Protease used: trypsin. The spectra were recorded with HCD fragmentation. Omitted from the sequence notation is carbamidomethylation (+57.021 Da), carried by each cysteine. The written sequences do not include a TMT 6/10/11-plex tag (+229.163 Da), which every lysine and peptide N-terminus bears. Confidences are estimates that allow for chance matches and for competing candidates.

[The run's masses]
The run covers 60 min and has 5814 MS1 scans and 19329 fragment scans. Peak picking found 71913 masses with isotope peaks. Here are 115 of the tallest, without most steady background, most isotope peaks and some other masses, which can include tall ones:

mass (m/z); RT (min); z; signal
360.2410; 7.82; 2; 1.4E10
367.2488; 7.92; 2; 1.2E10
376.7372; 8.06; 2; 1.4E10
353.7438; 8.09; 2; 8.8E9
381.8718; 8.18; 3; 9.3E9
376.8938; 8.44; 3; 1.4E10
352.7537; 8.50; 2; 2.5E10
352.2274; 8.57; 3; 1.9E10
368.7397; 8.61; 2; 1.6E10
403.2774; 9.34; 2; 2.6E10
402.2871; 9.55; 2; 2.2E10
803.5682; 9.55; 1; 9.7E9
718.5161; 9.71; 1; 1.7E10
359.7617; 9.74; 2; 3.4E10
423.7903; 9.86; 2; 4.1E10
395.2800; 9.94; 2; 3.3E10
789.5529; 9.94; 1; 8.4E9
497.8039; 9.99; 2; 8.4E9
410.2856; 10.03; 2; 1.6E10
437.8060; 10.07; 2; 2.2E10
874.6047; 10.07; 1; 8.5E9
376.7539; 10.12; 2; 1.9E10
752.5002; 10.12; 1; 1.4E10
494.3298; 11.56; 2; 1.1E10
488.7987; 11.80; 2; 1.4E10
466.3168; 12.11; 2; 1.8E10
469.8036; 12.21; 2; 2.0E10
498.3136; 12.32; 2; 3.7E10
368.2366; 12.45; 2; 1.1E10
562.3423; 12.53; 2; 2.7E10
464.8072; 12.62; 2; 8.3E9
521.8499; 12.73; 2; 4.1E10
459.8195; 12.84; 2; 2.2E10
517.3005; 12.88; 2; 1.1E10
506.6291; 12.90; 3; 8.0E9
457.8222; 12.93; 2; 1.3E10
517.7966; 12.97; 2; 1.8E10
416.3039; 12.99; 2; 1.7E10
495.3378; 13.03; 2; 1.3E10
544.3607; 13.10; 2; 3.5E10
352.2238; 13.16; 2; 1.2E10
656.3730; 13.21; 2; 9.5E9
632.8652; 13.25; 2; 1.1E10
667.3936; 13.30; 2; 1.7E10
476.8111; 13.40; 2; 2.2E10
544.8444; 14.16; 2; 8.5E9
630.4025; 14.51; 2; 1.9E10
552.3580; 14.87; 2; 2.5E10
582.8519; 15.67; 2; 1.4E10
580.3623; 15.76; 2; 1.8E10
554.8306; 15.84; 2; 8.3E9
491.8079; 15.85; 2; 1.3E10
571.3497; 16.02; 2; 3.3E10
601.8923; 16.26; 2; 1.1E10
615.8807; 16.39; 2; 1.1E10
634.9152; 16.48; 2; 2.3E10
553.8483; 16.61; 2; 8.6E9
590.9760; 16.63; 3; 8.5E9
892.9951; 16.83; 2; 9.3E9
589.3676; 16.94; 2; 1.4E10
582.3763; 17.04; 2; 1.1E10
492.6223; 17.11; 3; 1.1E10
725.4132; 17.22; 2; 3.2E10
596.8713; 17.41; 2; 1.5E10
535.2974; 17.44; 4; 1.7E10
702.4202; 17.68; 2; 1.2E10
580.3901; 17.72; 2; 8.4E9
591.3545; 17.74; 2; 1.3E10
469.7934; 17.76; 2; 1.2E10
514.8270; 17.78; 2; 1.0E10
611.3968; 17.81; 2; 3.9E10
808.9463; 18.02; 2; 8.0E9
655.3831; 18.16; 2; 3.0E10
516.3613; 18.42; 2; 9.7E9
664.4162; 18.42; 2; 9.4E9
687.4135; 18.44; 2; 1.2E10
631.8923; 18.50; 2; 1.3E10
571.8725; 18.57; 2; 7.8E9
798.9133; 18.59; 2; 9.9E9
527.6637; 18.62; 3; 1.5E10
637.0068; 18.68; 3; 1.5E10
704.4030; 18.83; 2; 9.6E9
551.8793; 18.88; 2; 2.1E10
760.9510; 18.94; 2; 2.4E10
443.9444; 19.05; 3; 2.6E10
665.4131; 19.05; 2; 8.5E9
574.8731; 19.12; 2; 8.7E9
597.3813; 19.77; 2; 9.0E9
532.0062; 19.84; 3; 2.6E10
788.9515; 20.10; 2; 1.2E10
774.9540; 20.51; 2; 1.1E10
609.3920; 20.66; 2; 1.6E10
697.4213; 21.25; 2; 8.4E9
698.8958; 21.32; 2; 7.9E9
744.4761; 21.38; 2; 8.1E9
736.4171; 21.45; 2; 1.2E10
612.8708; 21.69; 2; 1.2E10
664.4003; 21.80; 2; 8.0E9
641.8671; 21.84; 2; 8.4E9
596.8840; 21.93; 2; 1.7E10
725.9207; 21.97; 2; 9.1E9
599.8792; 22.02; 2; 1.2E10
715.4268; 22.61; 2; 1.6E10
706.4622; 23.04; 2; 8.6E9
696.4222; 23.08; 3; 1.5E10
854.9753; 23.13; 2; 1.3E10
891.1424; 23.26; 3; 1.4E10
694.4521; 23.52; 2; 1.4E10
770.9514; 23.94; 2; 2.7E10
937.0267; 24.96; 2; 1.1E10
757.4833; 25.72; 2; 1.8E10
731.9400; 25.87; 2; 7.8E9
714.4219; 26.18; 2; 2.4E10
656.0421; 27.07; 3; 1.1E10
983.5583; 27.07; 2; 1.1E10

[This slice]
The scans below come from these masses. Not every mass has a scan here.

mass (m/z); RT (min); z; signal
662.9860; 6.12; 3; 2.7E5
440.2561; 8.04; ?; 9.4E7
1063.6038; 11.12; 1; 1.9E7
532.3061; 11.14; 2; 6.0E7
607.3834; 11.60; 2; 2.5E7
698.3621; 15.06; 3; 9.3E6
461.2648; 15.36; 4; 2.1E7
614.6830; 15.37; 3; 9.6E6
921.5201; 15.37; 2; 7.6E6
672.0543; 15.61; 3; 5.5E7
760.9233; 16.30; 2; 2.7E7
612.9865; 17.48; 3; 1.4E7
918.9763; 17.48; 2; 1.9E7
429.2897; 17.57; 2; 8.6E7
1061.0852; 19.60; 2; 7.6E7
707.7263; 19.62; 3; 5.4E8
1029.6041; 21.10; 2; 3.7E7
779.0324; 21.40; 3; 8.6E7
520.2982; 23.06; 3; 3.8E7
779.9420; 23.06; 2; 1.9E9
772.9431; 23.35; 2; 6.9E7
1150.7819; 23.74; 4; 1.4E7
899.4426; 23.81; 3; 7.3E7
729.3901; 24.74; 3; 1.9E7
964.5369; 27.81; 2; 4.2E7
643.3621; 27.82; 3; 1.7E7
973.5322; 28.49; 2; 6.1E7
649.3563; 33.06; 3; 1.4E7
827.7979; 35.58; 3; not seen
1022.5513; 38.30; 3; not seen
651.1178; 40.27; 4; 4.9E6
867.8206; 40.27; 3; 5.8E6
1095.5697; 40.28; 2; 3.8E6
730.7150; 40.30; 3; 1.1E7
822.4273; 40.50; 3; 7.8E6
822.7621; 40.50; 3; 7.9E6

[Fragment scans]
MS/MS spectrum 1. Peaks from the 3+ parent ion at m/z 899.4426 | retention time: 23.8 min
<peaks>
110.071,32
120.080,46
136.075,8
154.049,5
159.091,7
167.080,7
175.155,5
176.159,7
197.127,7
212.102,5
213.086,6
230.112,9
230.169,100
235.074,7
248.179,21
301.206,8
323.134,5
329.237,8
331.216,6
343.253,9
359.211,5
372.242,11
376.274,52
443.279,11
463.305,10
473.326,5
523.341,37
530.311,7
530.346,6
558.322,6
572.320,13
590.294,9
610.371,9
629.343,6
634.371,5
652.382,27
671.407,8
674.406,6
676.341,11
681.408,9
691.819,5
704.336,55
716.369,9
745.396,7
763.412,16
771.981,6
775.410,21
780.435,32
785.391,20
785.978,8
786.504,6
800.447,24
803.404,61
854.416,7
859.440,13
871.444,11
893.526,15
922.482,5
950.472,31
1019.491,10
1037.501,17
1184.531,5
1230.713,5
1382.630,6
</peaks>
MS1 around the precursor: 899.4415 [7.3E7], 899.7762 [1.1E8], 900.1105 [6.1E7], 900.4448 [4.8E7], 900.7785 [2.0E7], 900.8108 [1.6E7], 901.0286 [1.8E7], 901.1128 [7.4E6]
Annotation: imm F = 120.080 | QT-H2O internal = 212.102 | QT internal = 230.112 | cleaved tag = 230.169 | SM(ox) internal = 235.074 | a1+ = 331.216 | b1+ = 359.211 | y1+ = 376.274 | y2+ = 523.341 | b4+ = 590.294 | y3-H2O+ = 634.371 | y3+ = 652.382 | a5+ = 676.341 | b5+ = 704.336 | y4-NH3+ = 763.412 | a6+ = 775.410 | y4+ = 780.435 | b6-H2O+ = 785.391 | b6+ = 803.404 | y5+ = 893.526 | a7+ = 922.482 | b7+ = 950.472 | b8-H2O+ = 1019.491 | b8+ = 1037.501 | b9+ = 1184.531 | b11-CH4SO+ = 1382.630
Best hit: EGSSNVFSM(ox)FDQTQIQEFK
Assignment confidence: 0.99

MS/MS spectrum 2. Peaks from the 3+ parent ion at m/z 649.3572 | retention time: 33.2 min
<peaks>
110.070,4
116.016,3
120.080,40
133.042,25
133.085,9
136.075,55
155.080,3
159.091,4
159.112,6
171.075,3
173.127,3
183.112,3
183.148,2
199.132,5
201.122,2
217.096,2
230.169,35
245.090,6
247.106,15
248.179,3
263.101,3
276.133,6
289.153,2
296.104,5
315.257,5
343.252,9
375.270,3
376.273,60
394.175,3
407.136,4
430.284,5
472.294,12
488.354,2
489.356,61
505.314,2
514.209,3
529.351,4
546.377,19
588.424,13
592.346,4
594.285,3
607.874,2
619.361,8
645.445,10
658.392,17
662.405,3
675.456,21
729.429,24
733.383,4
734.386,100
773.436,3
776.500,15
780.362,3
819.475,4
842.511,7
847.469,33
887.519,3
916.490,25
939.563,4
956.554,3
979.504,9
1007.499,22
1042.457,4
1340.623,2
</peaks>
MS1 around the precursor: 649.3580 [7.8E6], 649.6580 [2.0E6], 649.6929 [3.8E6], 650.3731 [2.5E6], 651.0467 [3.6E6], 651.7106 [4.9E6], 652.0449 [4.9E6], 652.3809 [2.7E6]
Annotation: imm F = 120.080 | imm C(cam) = 133.042 | imm Y = 136.075 | cleaved tag = 230.169 | FD internal = 263.101 | a1+ = 315.257 | b1+ = 343.252 | y1+ = 376.273 | b2+ = 472.294 | y2+ = 489.356 | y3+ = 588.424 | b3+ = 619.361 | y4+ = 675.456 | b4+ = 734.386 | y5+ = 776.500 | a5+ = 819.475 | b5+ = 847.469 | y6+ = 939.563 | a6+ = 979.504 | b6+ = 1007.499 | b9-H2O+ = 1340.623
Best hit: IEFDICYTSVLK
Assignment confidence: 0.99

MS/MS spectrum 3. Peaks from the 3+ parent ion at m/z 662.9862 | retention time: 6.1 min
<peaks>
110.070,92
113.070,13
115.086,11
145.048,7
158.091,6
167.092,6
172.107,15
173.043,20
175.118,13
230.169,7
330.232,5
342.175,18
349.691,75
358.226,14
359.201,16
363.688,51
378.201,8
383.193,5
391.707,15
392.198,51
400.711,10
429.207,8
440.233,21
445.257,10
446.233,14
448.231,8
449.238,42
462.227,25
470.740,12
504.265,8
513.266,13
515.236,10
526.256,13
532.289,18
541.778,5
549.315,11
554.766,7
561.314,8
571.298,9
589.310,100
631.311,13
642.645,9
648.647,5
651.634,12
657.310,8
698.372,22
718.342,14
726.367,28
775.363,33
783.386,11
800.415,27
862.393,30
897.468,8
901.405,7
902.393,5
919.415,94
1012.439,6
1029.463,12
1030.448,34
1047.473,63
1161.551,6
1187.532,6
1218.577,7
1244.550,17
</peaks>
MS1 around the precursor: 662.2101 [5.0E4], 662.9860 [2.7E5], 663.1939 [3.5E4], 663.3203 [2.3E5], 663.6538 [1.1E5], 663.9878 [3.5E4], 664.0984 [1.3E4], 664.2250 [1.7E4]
Annotation: imm H = 110.070 | y1-NH3+ = 158.091 | y1+ = 175.118 | cleaved tag = 230.169 | a1+ = 330.232 | y3-NH3+ = 342.175 | b1+ = 358.226 | y3+ = 359.201 | b5++ = 363.688 | b6-H2O++ = 383.193 | b6++ = 392.198 | y4-NH3+ = 429.207 | b2+ = 445.257 | y4+ = 446.233 | b7-NH3++ = 462.227 | b7++ = 470.740 | y11-H2O++ = 515.236 | b8-NH3++ = 526.256 | b3+ = 532.289 | b9-NH3++ = 554.766 | a4+ = 561.314 | b4-H2O+ = 571.298 | b4+ = 589.310 | y6+ = 631.311 | p-NH3+++ = 657.310 | a5+ = 698.372 | y7+ = 718.342 | b5+ = 726.367 | y8+ = 775.363 | b6+ = 783.386 | y9+ = 862.393 | y10-H2O+ = 901.405 | y10-NH3+ = 902.393 | y10+ = 919.415 | y11-H2O+ = 1029.463 | y11-NH3+ = 1030.448 | y11+ = 1047.473 | y12-NH3+ = 1187.532 | y13-NH3+ = 1244.550
Best hit: QSSGHGR(cit)QGSGSGQSPSR
Assignment confidence: 0.90

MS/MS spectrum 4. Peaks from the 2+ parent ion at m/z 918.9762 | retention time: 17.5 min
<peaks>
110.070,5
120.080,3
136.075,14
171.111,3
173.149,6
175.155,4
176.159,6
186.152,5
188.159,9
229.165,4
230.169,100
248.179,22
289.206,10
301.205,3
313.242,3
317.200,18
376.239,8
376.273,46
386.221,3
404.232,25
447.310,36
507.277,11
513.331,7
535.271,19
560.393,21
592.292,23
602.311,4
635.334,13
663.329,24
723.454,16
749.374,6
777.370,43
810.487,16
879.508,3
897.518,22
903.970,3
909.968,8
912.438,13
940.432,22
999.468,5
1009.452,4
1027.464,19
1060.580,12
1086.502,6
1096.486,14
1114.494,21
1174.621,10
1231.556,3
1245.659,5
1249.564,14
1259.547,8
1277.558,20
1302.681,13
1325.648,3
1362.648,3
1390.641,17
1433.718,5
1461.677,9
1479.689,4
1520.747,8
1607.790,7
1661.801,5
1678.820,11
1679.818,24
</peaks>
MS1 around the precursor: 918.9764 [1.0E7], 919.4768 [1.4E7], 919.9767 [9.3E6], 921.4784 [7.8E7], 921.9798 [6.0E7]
Annotation: imm Y = 136.075 | cleaved tag = 230.169 | a1+ = 289.206 | b1+ = 317.200 | a2+ = 376.239 | y1+ = 376.273 | b2-H2O+ = 386.221 | b2+ = 404.232 | y2+ = 447.310 | a3+ = 507.277 | b3+ = 535.271 | y3+ = 560.393 | b4+ = 592.292 | a5+ = 635.334 | b5+ = 663.329 | y4+ = 723.454 | a6+ = 749.374 | b6+ = 777.370 | y5+ = 810.487 | y6-H2O+ = 879.508 | y6+ = 897.518 | p-H2O++ = 909.968 | a7+ = 912.438 | b7+ = 940.432 | a8+ = 999.468 | b8-H2O+ = 1009.452 | b8+ = 1027.464 | y7+ = 1060.580 | a9+ = 1086.502 | b9-H2O+ = 1096.486 | b9+ = 1114.494 | y8+ = 1174.621 | y9+ = 1245.659 | a10+ = 1249.564 | b10-H2O+ = 1259.547 | b10+ = 1277.558 | y10+ = 1302.681 | a11+ = 1362.648 | b11+ = 1390.641 | y11+ = 1433.718 | b12+ = 1461.677 | y12+ = 1520.747
Best hit: SSMGANYSSYLAK
Assignment confidence: 0.99

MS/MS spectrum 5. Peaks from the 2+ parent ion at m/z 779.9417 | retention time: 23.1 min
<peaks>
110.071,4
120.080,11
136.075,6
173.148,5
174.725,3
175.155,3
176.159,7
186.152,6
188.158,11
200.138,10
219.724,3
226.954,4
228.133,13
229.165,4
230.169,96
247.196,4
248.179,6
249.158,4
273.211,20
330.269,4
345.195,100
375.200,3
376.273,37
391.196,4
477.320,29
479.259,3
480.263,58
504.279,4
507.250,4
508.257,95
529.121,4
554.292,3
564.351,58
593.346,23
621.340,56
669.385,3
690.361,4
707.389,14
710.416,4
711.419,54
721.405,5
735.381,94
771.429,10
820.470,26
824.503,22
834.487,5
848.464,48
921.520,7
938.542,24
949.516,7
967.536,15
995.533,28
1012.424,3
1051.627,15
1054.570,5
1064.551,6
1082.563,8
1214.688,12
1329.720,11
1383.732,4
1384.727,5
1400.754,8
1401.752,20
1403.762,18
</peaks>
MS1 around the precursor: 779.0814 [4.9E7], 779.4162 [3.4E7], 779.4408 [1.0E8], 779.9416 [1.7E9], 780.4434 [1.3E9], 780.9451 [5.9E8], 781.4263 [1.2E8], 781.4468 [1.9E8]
Annotation: imm F = 120.080 | imm Y = 136.075 | IN-CO internal = 200.138 | IN internal = 228.133 | cleaved tag = 230.169 | b1+ = 345.195 | NLF internal = 375.200 | y1+ = 376.273 | YIN internal = 391.196 | y2+ = 477.320 | a2+ = 480.263 | YINL internal = 504.279 | b2+ = 508.257 | y3+ = 564.351 | a3+ = 593.346 | b3+ = 621.340 | a4+ = 707.389 | y4+ = 711.419 | b4+ = 735.381 | p-NH3++ = 771.429 | a5+ = 820.470 | y5+ = 824.503 | b5+ = 848.464 | y6-NH3+ = 921.520 | y6+ = 938.542 | a6+ = 967.536 | b6+ = 995.533 | y7+ = 1051.627 | a7+ = 1054.570 | b7-H2O+ = 1064.551 | b7+ = 1082.563 | y8+ = 1214.688
Best hit: DYINLFSTK
Assignment confidence: 0.99

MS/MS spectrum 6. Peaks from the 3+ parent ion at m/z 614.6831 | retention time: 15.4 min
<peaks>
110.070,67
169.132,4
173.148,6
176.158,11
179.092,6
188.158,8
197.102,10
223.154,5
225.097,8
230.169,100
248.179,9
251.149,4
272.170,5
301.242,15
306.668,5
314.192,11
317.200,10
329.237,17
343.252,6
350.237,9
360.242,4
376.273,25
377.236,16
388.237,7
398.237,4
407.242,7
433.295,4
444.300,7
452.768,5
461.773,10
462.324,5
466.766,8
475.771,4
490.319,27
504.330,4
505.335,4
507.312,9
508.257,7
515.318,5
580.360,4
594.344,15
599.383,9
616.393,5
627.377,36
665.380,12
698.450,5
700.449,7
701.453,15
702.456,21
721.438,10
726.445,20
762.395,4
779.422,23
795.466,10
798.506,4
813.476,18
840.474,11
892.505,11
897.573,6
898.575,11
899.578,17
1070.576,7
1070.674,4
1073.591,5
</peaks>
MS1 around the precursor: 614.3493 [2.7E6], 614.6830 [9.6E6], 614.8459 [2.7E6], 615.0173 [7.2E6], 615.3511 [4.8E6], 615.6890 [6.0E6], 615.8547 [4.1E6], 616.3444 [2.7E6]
Annotation: imm H = 110.070 | SH-CO internal = 197.102 | IH-CO internal = 223.154 | SH internal = 225.097 | cleaved tag = 230.169 | IH internal = 251.149 | b3++ = 314.192 | y1+ = 376.273 | b1+ = 377.236 | b5-H2O++ = 398.237 | b5++ = 407.242 | a2+ = 462.324 | b6-H2O++ = 466.766 | b6++ = 475.771 | b2+ = 490.319 | y2+ = 507.312 | y3+ = 594.344 | a3+ = 599.383 | b3+ = 627.377 | y4+ = 665.380 | a4+ = 698.450 | b4+ = 726.445 | y5-NH3+ = 762.395 | y5+ = 779.422 | b5-H2O+ = 795.466 | b5+ = 813.476 | y6+ = 892.505
Best hit: FIHVSHLNASMK
Assignment confidence: 0.99

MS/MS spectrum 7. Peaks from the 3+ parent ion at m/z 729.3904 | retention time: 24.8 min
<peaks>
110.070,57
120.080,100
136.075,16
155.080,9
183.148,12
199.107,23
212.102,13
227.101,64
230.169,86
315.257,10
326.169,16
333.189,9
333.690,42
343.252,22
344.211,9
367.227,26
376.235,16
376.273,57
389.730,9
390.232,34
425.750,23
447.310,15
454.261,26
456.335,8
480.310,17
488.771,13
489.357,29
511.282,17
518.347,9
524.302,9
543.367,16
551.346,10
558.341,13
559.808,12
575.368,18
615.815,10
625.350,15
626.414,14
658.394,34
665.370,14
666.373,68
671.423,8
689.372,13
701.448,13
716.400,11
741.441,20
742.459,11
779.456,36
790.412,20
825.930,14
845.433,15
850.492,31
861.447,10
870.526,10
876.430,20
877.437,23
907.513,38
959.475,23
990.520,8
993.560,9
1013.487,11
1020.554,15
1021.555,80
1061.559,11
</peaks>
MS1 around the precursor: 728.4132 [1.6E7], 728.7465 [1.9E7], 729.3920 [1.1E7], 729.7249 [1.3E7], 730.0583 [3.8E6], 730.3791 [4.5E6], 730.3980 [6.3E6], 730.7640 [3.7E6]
Annotation: imm H = 110.070 | imm F = 120.080 | imm Y = 136.075 | cleaved tag = 230.169 | y1+ = 376.273 | y2+ = 489.357 | b2+ = 524.302 | b3+ = 625.350 | y3+ = 626.414 | y4+ = 741.441 | b5+ = 845.433 | b6+ = 959.475
Best hit: FFTYGNFPLEDHLK
Assignment confidence: 0.99

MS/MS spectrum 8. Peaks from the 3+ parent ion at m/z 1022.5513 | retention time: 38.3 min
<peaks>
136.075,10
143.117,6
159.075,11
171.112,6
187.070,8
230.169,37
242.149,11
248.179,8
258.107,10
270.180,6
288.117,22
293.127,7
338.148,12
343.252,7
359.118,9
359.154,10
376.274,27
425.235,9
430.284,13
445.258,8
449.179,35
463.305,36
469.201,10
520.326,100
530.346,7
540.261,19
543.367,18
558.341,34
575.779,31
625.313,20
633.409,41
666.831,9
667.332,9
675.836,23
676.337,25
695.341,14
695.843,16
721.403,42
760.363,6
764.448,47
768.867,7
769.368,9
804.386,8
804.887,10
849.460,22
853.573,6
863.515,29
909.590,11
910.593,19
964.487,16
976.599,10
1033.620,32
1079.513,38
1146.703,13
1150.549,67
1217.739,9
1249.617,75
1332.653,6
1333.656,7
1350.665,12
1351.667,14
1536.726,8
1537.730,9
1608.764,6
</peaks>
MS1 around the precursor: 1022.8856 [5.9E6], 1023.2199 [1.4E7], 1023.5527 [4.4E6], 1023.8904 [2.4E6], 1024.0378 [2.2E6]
Annotation: imm Y = 136.075 | AV-CO internal = 143.117 | TG internal = 159.075 | AV internal = 171.112 | DA internal = 187.070 | cleaved tag = 230.169 | AGL internal = 242.149 | GEA internal = 258.107 | GLV internal = 270.180 | TGE internal = 288.117 | QDD internal = 359.118 | TGEA internal = 359.154 | y1+ = 376.274 | b2+ = 445.258 | y2+ = 463.305 | y3+ = 520.326 | a3+ = 530.346 | b3+ = 558.341 | y4+ = 633.409 | b4+ = 721.403 | y5+ = 764.448 | b5+ = 849.460 | y6+ = 863.515 | b6+ = 964.487 | y7+ = 976.599 | y8+ = 1033.620 | b7+ = 1079.513 | y9+ = 1146.703 | b8+ = 1150.549 | y10+ = 1217.739 | b9+ = 1249.617 | b10-H2O+ = 1332.653 | b10-H2O+ M+1 = 1333.656 | b10+ = 1350.665 | b10+ M+1 = 1351.667 | b12+ = 1536.726 | b12+ M+1 = 1537.730
Best hit: TNLYQDDAVTGEAAGLALGLVMLGSK
Assignment confidence: 0.99

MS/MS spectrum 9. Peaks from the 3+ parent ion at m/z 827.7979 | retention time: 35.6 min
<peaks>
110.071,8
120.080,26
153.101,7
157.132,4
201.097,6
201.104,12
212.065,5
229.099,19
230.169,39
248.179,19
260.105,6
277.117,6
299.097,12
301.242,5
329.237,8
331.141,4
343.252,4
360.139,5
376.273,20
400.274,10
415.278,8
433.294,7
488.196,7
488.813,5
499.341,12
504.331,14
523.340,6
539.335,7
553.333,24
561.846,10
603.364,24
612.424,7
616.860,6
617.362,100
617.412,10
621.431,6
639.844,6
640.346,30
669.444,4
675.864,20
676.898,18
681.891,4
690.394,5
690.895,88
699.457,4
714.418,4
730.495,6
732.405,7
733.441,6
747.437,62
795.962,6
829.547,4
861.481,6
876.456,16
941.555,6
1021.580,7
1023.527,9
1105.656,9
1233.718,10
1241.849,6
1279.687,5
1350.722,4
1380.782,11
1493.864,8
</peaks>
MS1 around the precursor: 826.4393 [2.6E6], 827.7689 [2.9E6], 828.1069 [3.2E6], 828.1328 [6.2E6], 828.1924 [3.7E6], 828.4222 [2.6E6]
Annotation: imm F = 120.080 | cleaved tag = 230.169 | y1+ = 376.273 | y2+ = 433.294 | y3+ = 504.331 | y4+ = 617.412 | b7++ = 640.346 | b8++ = 675.864 | y5+ = 730.495 | b9++ = 732.405 | b11++ = 876.456 | b7+ = 1279.687 | b8+ = 1350.722
Best hit: TKEEAFDAICQLIAGK
Assignment confidence: 0.99

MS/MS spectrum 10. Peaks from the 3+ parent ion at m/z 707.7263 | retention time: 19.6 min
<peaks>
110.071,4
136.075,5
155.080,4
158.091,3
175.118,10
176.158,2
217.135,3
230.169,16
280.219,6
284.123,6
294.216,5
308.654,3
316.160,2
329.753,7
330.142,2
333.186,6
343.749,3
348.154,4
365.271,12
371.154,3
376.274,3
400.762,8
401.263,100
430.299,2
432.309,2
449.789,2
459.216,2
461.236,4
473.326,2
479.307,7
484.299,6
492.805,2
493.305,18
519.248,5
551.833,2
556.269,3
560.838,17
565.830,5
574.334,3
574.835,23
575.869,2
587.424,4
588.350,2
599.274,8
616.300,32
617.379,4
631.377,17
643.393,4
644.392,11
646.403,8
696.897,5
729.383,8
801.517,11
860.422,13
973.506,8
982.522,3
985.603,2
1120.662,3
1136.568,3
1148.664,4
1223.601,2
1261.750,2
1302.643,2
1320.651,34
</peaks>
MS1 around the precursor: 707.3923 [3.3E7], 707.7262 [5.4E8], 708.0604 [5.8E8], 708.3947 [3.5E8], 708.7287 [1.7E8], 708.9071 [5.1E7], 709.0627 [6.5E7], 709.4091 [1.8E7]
Annotation: imm Y = 136.075 | PG internal = 155.080 | y1-NH3+ = 158.091 | y1+ = 175.118 | cleaved tag = 230.169 | PGE internal = 284.123 | b1++ = 294.216 | y6++ = 308.654 | y3-NH3+ = 316.160 | PSY-H2O internal = 330.142 | y3+ = 333.186 | b2++ = 343.749 | PSY internal = 348.154 | PGES internal = 371.154 | b3++ = 401.263 | b4++ = 449.789 | PSYL internal = 461.236 | b5-H2O++ = 484.299 | b5++ = 493.305 | y5+ = 519.248 | b6-H2O++ = 565.830 | b6++ = 574.835 | b1+ = 587.424 | y6-NH3+ = 599.274 | y6+ = 616.300 | b7++ = 631.377 | b8++ = 696.897 | y7+ = 729.383 | b3+ = 801.517 | y8+ = 860.422 | y9+ = 973.506 | b5+ = 985.603 | a6+ = 1120.662 | y10+ = 1136.568 | b6+ = 1148.664 | y11+ = 1223.601 | b7+ = 1261.750 | y12-H2O+ = 1302.643 | y12+ = 1320.651
Best hit: KVDPSYLMLPGESAR
Assignment confidence: 0.99

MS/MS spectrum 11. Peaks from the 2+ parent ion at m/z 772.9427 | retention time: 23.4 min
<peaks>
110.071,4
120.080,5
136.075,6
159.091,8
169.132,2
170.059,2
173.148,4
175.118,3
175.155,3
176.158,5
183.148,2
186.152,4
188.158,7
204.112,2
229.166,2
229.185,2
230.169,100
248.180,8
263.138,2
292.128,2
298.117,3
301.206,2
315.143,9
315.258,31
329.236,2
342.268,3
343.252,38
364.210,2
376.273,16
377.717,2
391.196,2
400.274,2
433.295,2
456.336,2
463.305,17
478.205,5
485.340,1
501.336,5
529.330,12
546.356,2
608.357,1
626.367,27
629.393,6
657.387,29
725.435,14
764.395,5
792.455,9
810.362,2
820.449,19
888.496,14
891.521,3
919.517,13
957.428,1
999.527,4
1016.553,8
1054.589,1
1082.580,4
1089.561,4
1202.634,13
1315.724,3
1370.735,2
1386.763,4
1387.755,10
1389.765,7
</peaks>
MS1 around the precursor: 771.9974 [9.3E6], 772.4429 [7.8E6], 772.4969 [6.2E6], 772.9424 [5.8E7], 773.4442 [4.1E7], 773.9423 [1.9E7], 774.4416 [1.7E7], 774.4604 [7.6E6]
Annotation: imm Y = 136.075 | imm W = 159.091 | cleaved tag = 230.169 | YV internal = 263.138 | QY internal = 292.128 | WQ internal = 315.143 | a1+ = 315.258 | b1+ = 343.252 | y1+ = 376.273 | QYV internal = 391.196 | y2+ = 463.305 | WQY internal = 478.205 | a2+ = 501.336 | b2+ = 529.330 | y3-H2O+ = 608.357 | y3+ = 626.367 | a3+ = 629.393 | b3+ = 657.387 | y4+ = 725.435 | a4+ = 792.455 | b4+ = 820.449 | y5+ = 888.496 | a5+ = 891.521 | b5+ = 919.517 | y6-NH3+ = 999.527 | y6+ = 1016.553 | a6+ = 1054.589 | b6+ = 1082.580 | y7+ = 1202.634
Best hit: IWQYVYSK
Assignment confidence: 0.99

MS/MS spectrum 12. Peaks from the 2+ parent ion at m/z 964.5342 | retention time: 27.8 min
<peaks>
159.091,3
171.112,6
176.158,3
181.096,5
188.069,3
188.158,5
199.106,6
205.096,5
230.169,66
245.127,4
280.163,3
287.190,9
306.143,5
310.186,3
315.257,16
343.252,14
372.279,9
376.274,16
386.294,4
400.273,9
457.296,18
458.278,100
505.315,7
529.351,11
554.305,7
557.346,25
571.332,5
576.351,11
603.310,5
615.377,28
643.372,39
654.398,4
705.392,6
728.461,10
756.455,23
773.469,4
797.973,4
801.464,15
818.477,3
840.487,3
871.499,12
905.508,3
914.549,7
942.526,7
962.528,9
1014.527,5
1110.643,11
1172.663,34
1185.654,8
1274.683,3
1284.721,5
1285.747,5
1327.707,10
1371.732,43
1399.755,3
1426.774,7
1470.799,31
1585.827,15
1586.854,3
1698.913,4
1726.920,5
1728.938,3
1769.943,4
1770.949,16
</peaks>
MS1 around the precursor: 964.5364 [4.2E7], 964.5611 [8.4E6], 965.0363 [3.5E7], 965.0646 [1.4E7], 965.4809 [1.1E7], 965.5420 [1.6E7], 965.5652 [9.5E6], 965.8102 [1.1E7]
Annotation: imm W = 159.091 | IG internal = 171.112 | PT-H2O internal = 181.096 | PT internal = 199.106 | y1+ = 205.096 | cleaved tag = 230.169 | PF internal = 245.127 | y2+ = 306.143 | a1+ = 315.257 | b1+ = 343.252 | b2+ = 458.278 | a3+ = 529.351 | b3+ = 557.346 | PFIGR internal = 571.332 | y5+ = 603.310 | b4+ = 654.398 | a5+ = 773.469 | b5+ = 801.464 | b6+ = 914.549 | y9+ = 1014.527 | b8-NH3+ = 1110.643 | y11+ = 1274.683 | y12+ = 1371.732 | y13+ = 1470.799 | y14+ = 1585.827
Best hit: IDVPFIGRPTPTVTW
Assignment confidence: 0.90

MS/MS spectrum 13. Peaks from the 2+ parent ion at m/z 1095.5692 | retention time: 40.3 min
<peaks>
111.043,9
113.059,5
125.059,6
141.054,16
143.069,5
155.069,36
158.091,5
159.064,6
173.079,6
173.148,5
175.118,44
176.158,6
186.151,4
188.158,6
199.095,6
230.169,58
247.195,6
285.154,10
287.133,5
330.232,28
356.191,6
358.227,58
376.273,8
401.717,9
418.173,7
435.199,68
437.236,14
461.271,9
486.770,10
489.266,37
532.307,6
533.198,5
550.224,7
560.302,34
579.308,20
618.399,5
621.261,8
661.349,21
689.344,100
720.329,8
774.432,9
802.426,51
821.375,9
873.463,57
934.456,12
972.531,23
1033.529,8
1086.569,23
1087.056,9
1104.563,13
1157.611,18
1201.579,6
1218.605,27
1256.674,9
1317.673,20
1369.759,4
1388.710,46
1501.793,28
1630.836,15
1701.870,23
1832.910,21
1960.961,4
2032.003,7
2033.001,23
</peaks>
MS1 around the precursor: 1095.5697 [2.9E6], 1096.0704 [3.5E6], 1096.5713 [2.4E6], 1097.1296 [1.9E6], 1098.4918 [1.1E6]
Annotation: y1-NH3+ = 158.091 | y1+ = 175.118 | cleaved tag = 230.169 | AVN internal = 285.154 | y2-NH3+ = 287.133 | a1+ = 330.232 | AVNA internal = 356.191 | b1+ = 358.227 | y3-NH3+ = 418.173 | y3+ = 435.199 | a2+ = 461.271 | b2+ = 489.266 | a3+ = 532.307 | y4-NH3+ = 533.198 | y4+ = 550.224 | b3+ = 560.302 | y5+ = 621.261 | a4+ = 661.349 | b4+ = 689.344 | y6+ = 720.329 | a5+ = 774.432 | b5+ = 802.426 | y7+ = 821.375 | b6+ = 873.463 | y8+ = 934.456 | b7+ = 972.531 | y9+ = 1033.529 | b8+ = 1086.569 | p-NH3++ = 1087.056 | y10+ = 1104.563 | b9+ = 1157.611 | y11-NH3+ = 1201.579 | y11+ = 1218.605 | b10+ = 1256.674 | y12+ = 1317.673 | b11+ = 1369.759 | y13+ = 1388.710 | y14+ = 1501.793 | y15+ = 1630.836 | y16+ = 1701.870 | y17+ = 1832.910
Best hit: QMAEIAVNAVLTVADMER
Assignment confidence: 0.99

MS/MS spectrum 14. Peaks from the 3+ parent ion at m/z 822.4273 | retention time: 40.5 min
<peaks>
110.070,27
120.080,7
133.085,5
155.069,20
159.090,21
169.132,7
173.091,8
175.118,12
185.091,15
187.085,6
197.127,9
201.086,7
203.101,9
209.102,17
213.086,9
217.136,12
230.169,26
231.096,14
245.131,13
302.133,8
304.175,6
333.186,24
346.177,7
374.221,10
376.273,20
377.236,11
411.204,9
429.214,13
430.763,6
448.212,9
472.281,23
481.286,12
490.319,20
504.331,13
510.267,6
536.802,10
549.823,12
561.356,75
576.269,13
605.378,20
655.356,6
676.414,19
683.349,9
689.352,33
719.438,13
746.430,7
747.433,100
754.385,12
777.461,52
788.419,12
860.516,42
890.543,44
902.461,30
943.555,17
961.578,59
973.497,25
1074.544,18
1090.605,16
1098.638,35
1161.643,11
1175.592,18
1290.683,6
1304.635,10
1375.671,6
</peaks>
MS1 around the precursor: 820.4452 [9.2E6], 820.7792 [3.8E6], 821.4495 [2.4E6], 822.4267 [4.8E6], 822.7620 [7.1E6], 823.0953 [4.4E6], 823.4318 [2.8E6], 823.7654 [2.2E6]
Annotation: imm F = 120.080 | imm W = 159.090 | TA internal = 173.091 | y1+ = 175.118 | TT-H2O internal = 185.091 | EA internal = 201.086 | TT internal = 203.101 | TE-H2O internal = 213.086 | cleaved tag = 230.169 | TE internal = 231.096 | TEA internal = 302.133 | y3+ = 333.186 | b1+ = 377.236 | y4+ = 448.212 | b2+ = 490.319 | b3+ = 561.356 | y5+ = 576.269 | y6+ = 689.352 | a4+ = 719.438 | b4+ = 747.433 | y7+ = 788.419 | b5+ = 860.516 | y8+ = 902.461 | b6-H2O+ = 943.555 | y9+ = 973.497 | y10+ = 1074.544 | b7+ = 1090.605 | b8+ = 1161.643 | y11+ = 1175.592 | b9+ = 1290.683 | y12+ = 1304.635 | y13+ = 1375.671
Best hit: FLAWITEAETTANVLQDASR
Assignment confidence: 0.99

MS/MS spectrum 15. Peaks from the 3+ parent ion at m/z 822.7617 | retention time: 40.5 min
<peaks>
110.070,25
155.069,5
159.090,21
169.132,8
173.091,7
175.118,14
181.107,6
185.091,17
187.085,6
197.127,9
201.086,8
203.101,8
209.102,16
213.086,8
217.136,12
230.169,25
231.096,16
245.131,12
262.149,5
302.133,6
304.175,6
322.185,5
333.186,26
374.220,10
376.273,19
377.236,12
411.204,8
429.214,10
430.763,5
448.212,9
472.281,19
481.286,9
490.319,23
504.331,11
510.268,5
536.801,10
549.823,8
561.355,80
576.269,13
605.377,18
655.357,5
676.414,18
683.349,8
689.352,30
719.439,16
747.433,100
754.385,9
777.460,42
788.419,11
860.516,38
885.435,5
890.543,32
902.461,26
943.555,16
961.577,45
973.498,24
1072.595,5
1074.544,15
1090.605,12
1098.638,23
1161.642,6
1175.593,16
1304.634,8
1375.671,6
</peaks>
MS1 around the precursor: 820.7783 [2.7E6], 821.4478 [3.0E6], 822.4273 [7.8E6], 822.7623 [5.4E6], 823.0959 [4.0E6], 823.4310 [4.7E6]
Annotation: imm W = 159.090 | TA internal = 173.091 | y1+ = 175.118 | TT-H2O internal = 185.091 | EA internal = 201.086 | TT internal = 203.101 | TE-H2O internal = 213.086 | cleaved tag = 230.169 | TE internal = 231.096 | y2+ = 262.149 | TEA internal = 302.133 | y3+ = 333.186 | b1+ = 377.236 | y4+ = 448.212 | b2+ = 490.319 | b3+ = 561.355 | y5+ = 576.269 | y6+ = 689.352 | a4+ = 719.439 | b4+ = 747.433 | y7+ = 788.419 | b5+ = 860.516 | y8-NH3+ = 885.435 | y8+ = 902.461 | b6-H2O+ = 943.555 | y9+ = 973.498 | b7-H2O+ = 1072.595 | y10+ = 1074.544 | b7+ = 1090.605 | b8+ = 1161.642 | y11+ = 1175.593 | y12+ = 1304.634 | y13+ = 1375.671
Best hit: FLAWITEAETTANVLQDASR selected as M+1
Assignment confidence: 0.99

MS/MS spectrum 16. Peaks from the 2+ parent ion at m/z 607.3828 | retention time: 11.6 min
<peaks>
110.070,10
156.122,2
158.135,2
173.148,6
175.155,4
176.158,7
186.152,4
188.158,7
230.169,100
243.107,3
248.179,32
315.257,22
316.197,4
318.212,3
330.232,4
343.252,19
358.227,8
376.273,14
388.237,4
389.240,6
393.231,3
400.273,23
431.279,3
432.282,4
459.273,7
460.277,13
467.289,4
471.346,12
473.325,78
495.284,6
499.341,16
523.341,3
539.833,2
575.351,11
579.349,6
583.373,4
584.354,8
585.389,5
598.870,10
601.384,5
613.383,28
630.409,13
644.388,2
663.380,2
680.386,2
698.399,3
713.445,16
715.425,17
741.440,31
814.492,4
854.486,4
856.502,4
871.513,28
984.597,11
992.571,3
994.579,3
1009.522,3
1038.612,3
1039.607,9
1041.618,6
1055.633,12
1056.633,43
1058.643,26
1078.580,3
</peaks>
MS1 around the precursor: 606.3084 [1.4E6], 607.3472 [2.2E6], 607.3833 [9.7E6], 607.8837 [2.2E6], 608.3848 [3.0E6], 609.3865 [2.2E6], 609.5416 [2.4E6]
Annotation: cleaved tag = 230.169 | NQ internal = 243.107 | a1+ = 315.257 | b1+ = 343.252 | y1+ = 376.273 | b2+ = 400.273 | a3+ = 471.346 | y2+ = 473.325 | b3+ = 499.341 | y3-H2O+ = 583.373 | y3-NH3+ = 584.354 | a4+ = 585.389 | p-NH3++ = 598.870 | y3+ = 601.384 | b4+ = 613.383 | y4-NH3+ = 698.399 | a5+ = 713.445 | y4+ = 715.425 | b5+ = 741.440 | y5+ = 814.492 | y6-NH3+ = 854.486 | y6+ = 871.513
Best hit: IGVNQPK
Assignment confidence: 0.99

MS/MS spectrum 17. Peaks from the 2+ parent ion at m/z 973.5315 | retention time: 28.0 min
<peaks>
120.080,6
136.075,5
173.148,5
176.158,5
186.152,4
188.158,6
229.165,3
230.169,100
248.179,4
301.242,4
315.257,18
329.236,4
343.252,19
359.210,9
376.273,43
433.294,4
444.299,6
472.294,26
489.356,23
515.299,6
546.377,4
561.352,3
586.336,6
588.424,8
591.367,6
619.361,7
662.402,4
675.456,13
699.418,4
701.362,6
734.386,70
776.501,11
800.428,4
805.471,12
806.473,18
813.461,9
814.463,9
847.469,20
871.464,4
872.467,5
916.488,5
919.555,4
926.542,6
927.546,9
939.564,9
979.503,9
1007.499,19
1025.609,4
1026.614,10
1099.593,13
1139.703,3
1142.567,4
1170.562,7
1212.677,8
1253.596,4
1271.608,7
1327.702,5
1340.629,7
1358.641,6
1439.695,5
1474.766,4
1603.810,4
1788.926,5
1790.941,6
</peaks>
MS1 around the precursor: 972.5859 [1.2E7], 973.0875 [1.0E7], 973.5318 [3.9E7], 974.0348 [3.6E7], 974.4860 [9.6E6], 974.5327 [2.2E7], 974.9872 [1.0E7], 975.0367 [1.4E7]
The same neutral mass as scan 2, in a different charge state, but 5 min earlier. Recurring here: that scan's b5+, b6+, y1+, y2+, y3+, y4+, y5+ and y6+.
Annotation: imm F = 120.080 | imm Y = 136.075 | cleaved tag = 230.169 | a1+ = 315.257 | b1+ = 343.252 | y1+ = 376.273 | a2+ = 444.299 | b2+ = 472.294 | y2+ = 489.356 | y3+ = 588.424 | a3+ = 591.367 | b3+ = 619.361 | y4+ = 675.456 | b4+ = 734.386 | y5+ = 776.501 | b5+ = 847.469 | y6+ = 939.564 | a6+ = 979.503 | b6+ = 1007.499 | y7+ = 1099.593 | a7+ = 1142.567 | b7+ = 1170.562 | y8+ = 1212.677 | b8-H2O+ = 1253.596 | b8+ = 1271.608 | y9+ = 1327.702 | b9-H2O+ = 1340.629 | b9+ = 1358.641 | b10-H2O+ = 1439.695 | y10+ = 1474.766 | y11+ = 1603.810
Best hit: IEFDICYTSVLK
Assignment confidence: 0.99

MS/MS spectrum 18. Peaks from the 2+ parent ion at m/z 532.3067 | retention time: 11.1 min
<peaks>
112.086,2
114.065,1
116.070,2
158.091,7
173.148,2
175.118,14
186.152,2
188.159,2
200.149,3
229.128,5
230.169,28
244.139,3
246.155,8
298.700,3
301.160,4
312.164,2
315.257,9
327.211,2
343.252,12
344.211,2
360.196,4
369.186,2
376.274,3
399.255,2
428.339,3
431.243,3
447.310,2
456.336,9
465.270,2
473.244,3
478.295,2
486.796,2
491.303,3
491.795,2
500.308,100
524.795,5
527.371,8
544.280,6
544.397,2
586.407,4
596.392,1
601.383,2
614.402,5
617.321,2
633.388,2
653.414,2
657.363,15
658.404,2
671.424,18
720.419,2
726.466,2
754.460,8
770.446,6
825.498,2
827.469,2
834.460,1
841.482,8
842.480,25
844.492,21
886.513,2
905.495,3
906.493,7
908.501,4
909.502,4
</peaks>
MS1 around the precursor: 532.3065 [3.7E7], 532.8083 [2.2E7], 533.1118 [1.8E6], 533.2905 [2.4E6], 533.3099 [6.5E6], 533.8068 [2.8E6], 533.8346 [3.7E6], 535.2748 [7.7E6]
Annotation: imm R-NH3 = 112.086 | y1-NH3+ = 158.091 | y1+ = 175.118 | y2-NH3+ = 229.128 | cleaved tag = 230.169 | y2+ = 246.155 | a1+ = 315.257 | b1+ = 343.252 | a2+ = 428.339 | b2+ = 456.336 | p-CH4SO++ = 500.308 | y6-CH4SO+ = 544.280 | b5-H2O+ = 653.414 | y7-CH4SO+ = 657.363 | b5+ = 671.424 | b6-CH4SO+ = 754.460 | b7-CH4SO+ = 825.498
Best hit: LLGASM(ox)AR
Assignment confidence: 0.98

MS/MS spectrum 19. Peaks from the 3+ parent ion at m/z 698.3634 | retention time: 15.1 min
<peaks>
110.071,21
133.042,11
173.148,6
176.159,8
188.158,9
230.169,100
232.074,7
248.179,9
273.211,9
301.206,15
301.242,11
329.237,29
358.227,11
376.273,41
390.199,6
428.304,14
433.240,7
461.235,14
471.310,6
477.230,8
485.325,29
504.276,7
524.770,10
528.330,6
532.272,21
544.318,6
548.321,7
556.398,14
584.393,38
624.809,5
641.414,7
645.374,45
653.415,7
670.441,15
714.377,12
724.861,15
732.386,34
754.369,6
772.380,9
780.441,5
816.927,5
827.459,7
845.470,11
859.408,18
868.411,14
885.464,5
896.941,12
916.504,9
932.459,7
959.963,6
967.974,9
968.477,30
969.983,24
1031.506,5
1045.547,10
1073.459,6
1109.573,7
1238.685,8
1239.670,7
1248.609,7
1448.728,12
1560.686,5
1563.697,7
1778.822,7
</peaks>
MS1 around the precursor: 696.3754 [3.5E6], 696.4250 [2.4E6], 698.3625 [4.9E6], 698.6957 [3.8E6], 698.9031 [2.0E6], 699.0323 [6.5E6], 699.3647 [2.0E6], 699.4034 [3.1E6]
Annotation: imm C(cam) = 133.042 | cleaved tag = 230.169 | a1+ = 273.211 | b1+ = 301.206 | y1+ = 376.273 | a2+ = 433.240 | b2+ = 461.235 | a3+ = 504.276 | y7++ = 524.770 | b3+ = 532.272 | y3+ = 548.321 | y9++ = 624.809 | y4+ = 645.374 | b5-H2O+ = 714.377 | b11++ = 724.861 | b5+ = 732.386 | y13++ = 816.927 | b6-H2O+ = 827.459 | b6+ = 845.470 | b14++ = 859.408 | y14++ = 896.941 | b7+ = 916.504 | y7-NH3+ = 1031.506 | b8+ = 1045.547 | y9+ = 1248.609
Best hit: ACALSIAESCRPGDK
Assignment confidence: 0.99

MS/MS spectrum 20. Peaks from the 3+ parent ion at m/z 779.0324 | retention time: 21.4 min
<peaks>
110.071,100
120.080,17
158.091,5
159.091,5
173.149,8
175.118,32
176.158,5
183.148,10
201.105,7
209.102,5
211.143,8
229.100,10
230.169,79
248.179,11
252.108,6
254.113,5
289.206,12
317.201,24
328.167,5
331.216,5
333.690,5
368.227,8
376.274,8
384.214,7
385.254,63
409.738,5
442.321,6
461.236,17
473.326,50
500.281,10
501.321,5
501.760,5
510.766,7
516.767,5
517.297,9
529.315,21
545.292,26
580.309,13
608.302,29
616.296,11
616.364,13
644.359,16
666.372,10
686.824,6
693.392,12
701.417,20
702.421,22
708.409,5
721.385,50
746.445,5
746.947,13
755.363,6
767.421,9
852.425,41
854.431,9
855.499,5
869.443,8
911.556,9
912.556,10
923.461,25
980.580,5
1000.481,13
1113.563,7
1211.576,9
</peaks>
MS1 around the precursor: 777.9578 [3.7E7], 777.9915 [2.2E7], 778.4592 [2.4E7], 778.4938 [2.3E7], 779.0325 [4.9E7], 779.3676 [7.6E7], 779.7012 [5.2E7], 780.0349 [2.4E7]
Annotation: imm H = 110.071 | imm F = 120.080 | y1-NH3+ = 158.091 | imm W = 159.091 | y1+ = 175.118 | PL-CO internal = 183.148 | AH internal = 209.102 | PL internal = 211.143 | cleaved tag = 230.169 | HN internal = 252.108 | y3-NH3+ = 368.227 | y3+ = 385.254 | b2+ = 461.236 | y4+ = 500.281 | a3+ = 580.309 | b3+ = 608.302 | b9++ = 616.296 | a4+ = 693.392 | b4+ = 721.385 | y7-CH4SO+ = 755.363 | b5+ = 852.425 | y8-CH4SO+ = 854.431 | b6+ = 923.461 | y11-CH4SO+ = 1211.576
Best hit: ACFLMAHNGWVM(ox)GDDPLR
Assignment confidence: 0.99
Apparently also in the isolation window: SPMVPLPMPK (2+, m/z 777.96): y1+ = 376.274 | y2+ = 473.326 | b3+ = 545.292 | b4+ = 644.359 | y4+ = 701.417 | y6+ = 911.556

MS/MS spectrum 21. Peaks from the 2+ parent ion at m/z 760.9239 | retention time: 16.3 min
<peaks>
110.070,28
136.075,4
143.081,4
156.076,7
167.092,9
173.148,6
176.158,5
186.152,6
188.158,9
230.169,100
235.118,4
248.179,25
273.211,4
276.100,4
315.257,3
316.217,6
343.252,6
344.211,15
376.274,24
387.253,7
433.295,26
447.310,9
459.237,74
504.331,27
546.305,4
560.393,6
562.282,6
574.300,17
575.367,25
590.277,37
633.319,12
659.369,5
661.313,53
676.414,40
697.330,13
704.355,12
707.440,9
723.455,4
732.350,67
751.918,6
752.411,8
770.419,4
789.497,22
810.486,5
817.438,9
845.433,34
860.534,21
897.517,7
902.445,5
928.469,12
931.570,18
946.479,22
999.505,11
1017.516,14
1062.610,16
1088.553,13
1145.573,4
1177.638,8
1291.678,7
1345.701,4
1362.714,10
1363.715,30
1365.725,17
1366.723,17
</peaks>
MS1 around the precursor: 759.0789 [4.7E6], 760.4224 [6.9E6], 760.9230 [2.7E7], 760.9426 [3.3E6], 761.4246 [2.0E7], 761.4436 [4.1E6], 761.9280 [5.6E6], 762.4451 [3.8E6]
Annotation: AA internal = 143.081 | cleaved tag = 230.169 | a1+ = 316.217 | b1+ = 344.211 | y1+ = 376.274 | y2+ = 433.295 | b2+ = 459.237 | y3+ = 504.331 | a3+ = 562.282 | y4+ = 575.367 | b3+ = 590.277 | a4+ = 633.319 | b4+ = 661.313 | y5+ = 676.414 | a5+ = 704.355 | b5+ = 732.350 | p-H2O++ = 751.918 | p-NH3++ = 752.411 | y6+ = 789.497 | a6+ = 817.438 | b6+ = 845.433 | y7+ = 860.534 | b7-H2O+ = 928.469 | y8+ = 931.570 | b7+ = 946.479 | b8-H2O+ = 999.505 | b8+ = 1017.516 | y9+ = 1062.610 | b9+ = 1088.553 | b10+ = 1145.573 | y10+ = 1177.638
Best hit: NDMAALTAAGK
Assignment confidence: 0.99

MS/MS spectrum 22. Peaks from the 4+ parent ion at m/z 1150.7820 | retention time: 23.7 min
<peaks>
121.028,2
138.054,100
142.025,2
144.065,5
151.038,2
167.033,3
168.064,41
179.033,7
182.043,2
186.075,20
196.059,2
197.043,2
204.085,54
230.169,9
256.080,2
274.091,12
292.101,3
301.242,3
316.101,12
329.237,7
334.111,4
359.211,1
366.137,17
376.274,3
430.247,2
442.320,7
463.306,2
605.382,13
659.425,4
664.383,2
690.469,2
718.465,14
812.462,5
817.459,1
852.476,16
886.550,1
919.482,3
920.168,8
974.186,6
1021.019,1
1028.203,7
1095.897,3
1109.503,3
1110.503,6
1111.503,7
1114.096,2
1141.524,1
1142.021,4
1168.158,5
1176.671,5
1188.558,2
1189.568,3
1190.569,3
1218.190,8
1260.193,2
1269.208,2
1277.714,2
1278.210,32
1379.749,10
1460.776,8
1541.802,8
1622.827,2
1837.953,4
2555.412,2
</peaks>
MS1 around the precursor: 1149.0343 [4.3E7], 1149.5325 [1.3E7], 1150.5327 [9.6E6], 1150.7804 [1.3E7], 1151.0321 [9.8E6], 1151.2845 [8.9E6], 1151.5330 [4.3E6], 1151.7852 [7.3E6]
Annotation: HexNAc fragment oxonium = 138.054 | HexNAc fragment oxonium = 144.065 | HexNAc-2H2O oxonium = 168.064 | HexNAc-H2O oxonium = 186.075 | HexNAc oxonium = 204.085 | cleaved tag = 230.169 | NeuAc-H2O oxonium = 274.091 | NeuAc oxonium = 292.101 | a1+ = 301.242 | b1+ = 329.237 | HexHexNAc oxonium = 366.137 | y1+ = 376.274 | b2+ = 442.320 | y2+ = 463.306 | b3+ = 605.382 | y4+ = 659.425 | a4+ = 690.469 | b4+ = 718.465 | Y1+++ = 852.476 | b6+ = 886.550 | Y2+++ = 920.168 | Y3+++ = 974.186 | Y4+++ = 1028.203 | Y0++ = 1176.671 | Y1++ = 1278.210 | Y2++ = 1379.749 | Y3++ = 1460.776 | Y4++ = 1541.802 | Y5++ = 1622.827 | Y1+ = 2555.412
Best hit: VLYLPAYNCTLRPVSK carrying about 2247 Da of N-glycan of unsettled composition, taking the precursor as the M+1 isotope peak
Assignment confidence: 0.90

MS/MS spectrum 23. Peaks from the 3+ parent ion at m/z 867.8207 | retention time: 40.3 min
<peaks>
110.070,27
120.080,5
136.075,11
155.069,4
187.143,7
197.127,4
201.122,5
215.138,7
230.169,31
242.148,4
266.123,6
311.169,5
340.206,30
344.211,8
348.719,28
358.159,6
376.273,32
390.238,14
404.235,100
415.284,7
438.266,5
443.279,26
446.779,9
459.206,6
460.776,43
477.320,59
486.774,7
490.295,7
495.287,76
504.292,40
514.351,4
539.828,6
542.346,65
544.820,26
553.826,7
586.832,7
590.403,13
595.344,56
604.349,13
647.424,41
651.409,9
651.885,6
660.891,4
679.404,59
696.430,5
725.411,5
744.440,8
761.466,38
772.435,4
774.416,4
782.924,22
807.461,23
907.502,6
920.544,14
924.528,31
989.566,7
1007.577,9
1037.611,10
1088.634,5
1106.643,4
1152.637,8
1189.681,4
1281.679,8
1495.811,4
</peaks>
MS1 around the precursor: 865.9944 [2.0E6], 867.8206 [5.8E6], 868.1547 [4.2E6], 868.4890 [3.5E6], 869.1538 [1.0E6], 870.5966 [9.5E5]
Annotation: imm H = 110.070 | imm Y = 136.075 | TL-CO internal = 187.143 | TL-H2O internal = 197.127 | LS internal = 201.122 | TL internal = 215.138 | cleaved tag = 230.169 | QL internal = 242.148 | HQ internal = 266.123 | b4++ = 340.206 | b1+ = 344.211 | LED internal = 358.159 | y1+ = 376.273 | b5++ = 404.235 | a2+ = 415.284 | b2+ = 443.279 | TLED internal = 459.206 | b6++ = 460.776 | y2+ = 477.320 | b7-H2O++ = 495.287 | b7++ = 504.292 | a3+ = 514.351 | b3+ = 542.346 | b8-H2O++ = 544.820 | b8++ = 553.826 | y3+ = 590.403 | b9-H2O++ = 595.344 | b9++ = 604.349 | y4+ = 647.424 | a4+ = 651.409 | b10-H2O++ = 651.885 | b10++ = 660.891 | b4+ = 679.404 | b11++ = 725.411 | y5-NH3+ = 744.440 | y5+ = 761.466 | b12-NH3++ = 774.416 | b12++ = 782.924 | b5+ = 807.461 | y6-NH3+ = 907.502 | b6+ = 920.544 | y6+ = 924.528 | b7-H2O+ = 989.566 | b7+ = 1007.577 | y7+ = 1037.611 | b8-H2O+ = 1088.634 | b8+ = 1106.643 | y8+ = 1152.637 | b9-H2O+ = 1189.681 | y9+ = 1281.679 | y11+ = 1495.811
Best hit: NVVHQLSVTLEDLYNGITK
Assignment confidence: 0.99

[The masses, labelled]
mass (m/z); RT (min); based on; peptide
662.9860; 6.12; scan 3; QSSGHGR(cit)QGSGSGQSPSR
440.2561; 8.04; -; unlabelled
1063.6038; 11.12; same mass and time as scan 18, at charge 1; LLGASM(ox)AR
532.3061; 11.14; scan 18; LLGASM(ox)AR
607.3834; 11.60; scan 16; IGVNQPK
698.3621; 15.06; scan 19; ACALSIAESCRPGDK
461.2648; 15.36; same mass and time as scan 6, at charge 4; FIHVSHLNASMK
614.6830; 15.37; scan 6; FIHVSHLNASMK
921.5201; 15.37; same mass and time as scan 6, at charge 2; FIHVSHLNASMK
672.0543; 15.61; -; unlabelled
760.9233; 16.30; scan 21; NDMAALTAAGK
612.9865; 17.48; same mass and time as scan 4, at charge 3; SSMGANYSSYLAK
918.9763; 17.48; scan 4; SSMGANYSSYLAK
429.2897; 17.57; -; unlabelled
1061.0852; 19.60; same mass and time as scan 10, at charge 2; KVDPSYLMLPGESAR
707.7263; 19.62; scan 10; KVDPSYLMLPGESAR
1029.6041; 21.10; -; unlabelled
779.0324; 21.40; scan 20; ACFLMAHNGWVM(ox)GDDPLR
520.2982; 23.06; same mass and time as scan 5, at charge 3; DYINLFSTK
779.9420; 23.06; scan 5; DYINLFSTK
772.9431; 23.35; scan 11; IWQYVYSK
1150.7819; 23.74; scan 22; VLYLPAYNCTLRPVSK plus an N-glycan near 2247 Da; its composition is open, taking the precursor as the M+1 isotope peak
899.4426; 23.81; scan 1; EGSSNVFSM(ox)FDQTQIQEFK
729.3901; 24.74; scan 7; FFTYGNFPLEDHLK
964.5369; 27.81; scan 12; IDVPFIGRPTPTVTW
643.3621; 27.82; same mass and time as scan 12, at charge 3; IDVPFIGRPTPTVTW
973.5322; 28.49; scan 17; IEFDICYTSVLK
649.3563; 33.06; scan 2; IEFDICYTSVLK
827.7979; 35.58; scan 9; TKEEAFDAICQLIAGK
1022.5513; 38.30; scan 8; TNLYQDDAVTGEAAGLALGLVMLGSK
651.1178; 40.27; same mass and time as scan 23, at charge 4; NVVHQLSVTLEDLYNGITK
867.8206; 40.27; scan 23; NVVHQLSVTLEDLYNGITK
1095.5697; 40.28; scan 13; QMAEIAVNAVLTVADMER
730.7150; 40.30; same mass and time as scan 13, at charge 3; QMAEIAVNAVLTVADMER
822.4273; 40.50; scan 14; FLAWITEAETTANVLQDASR
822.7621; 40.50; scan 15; FLAWITEAETTANVLQDASR selected as M+1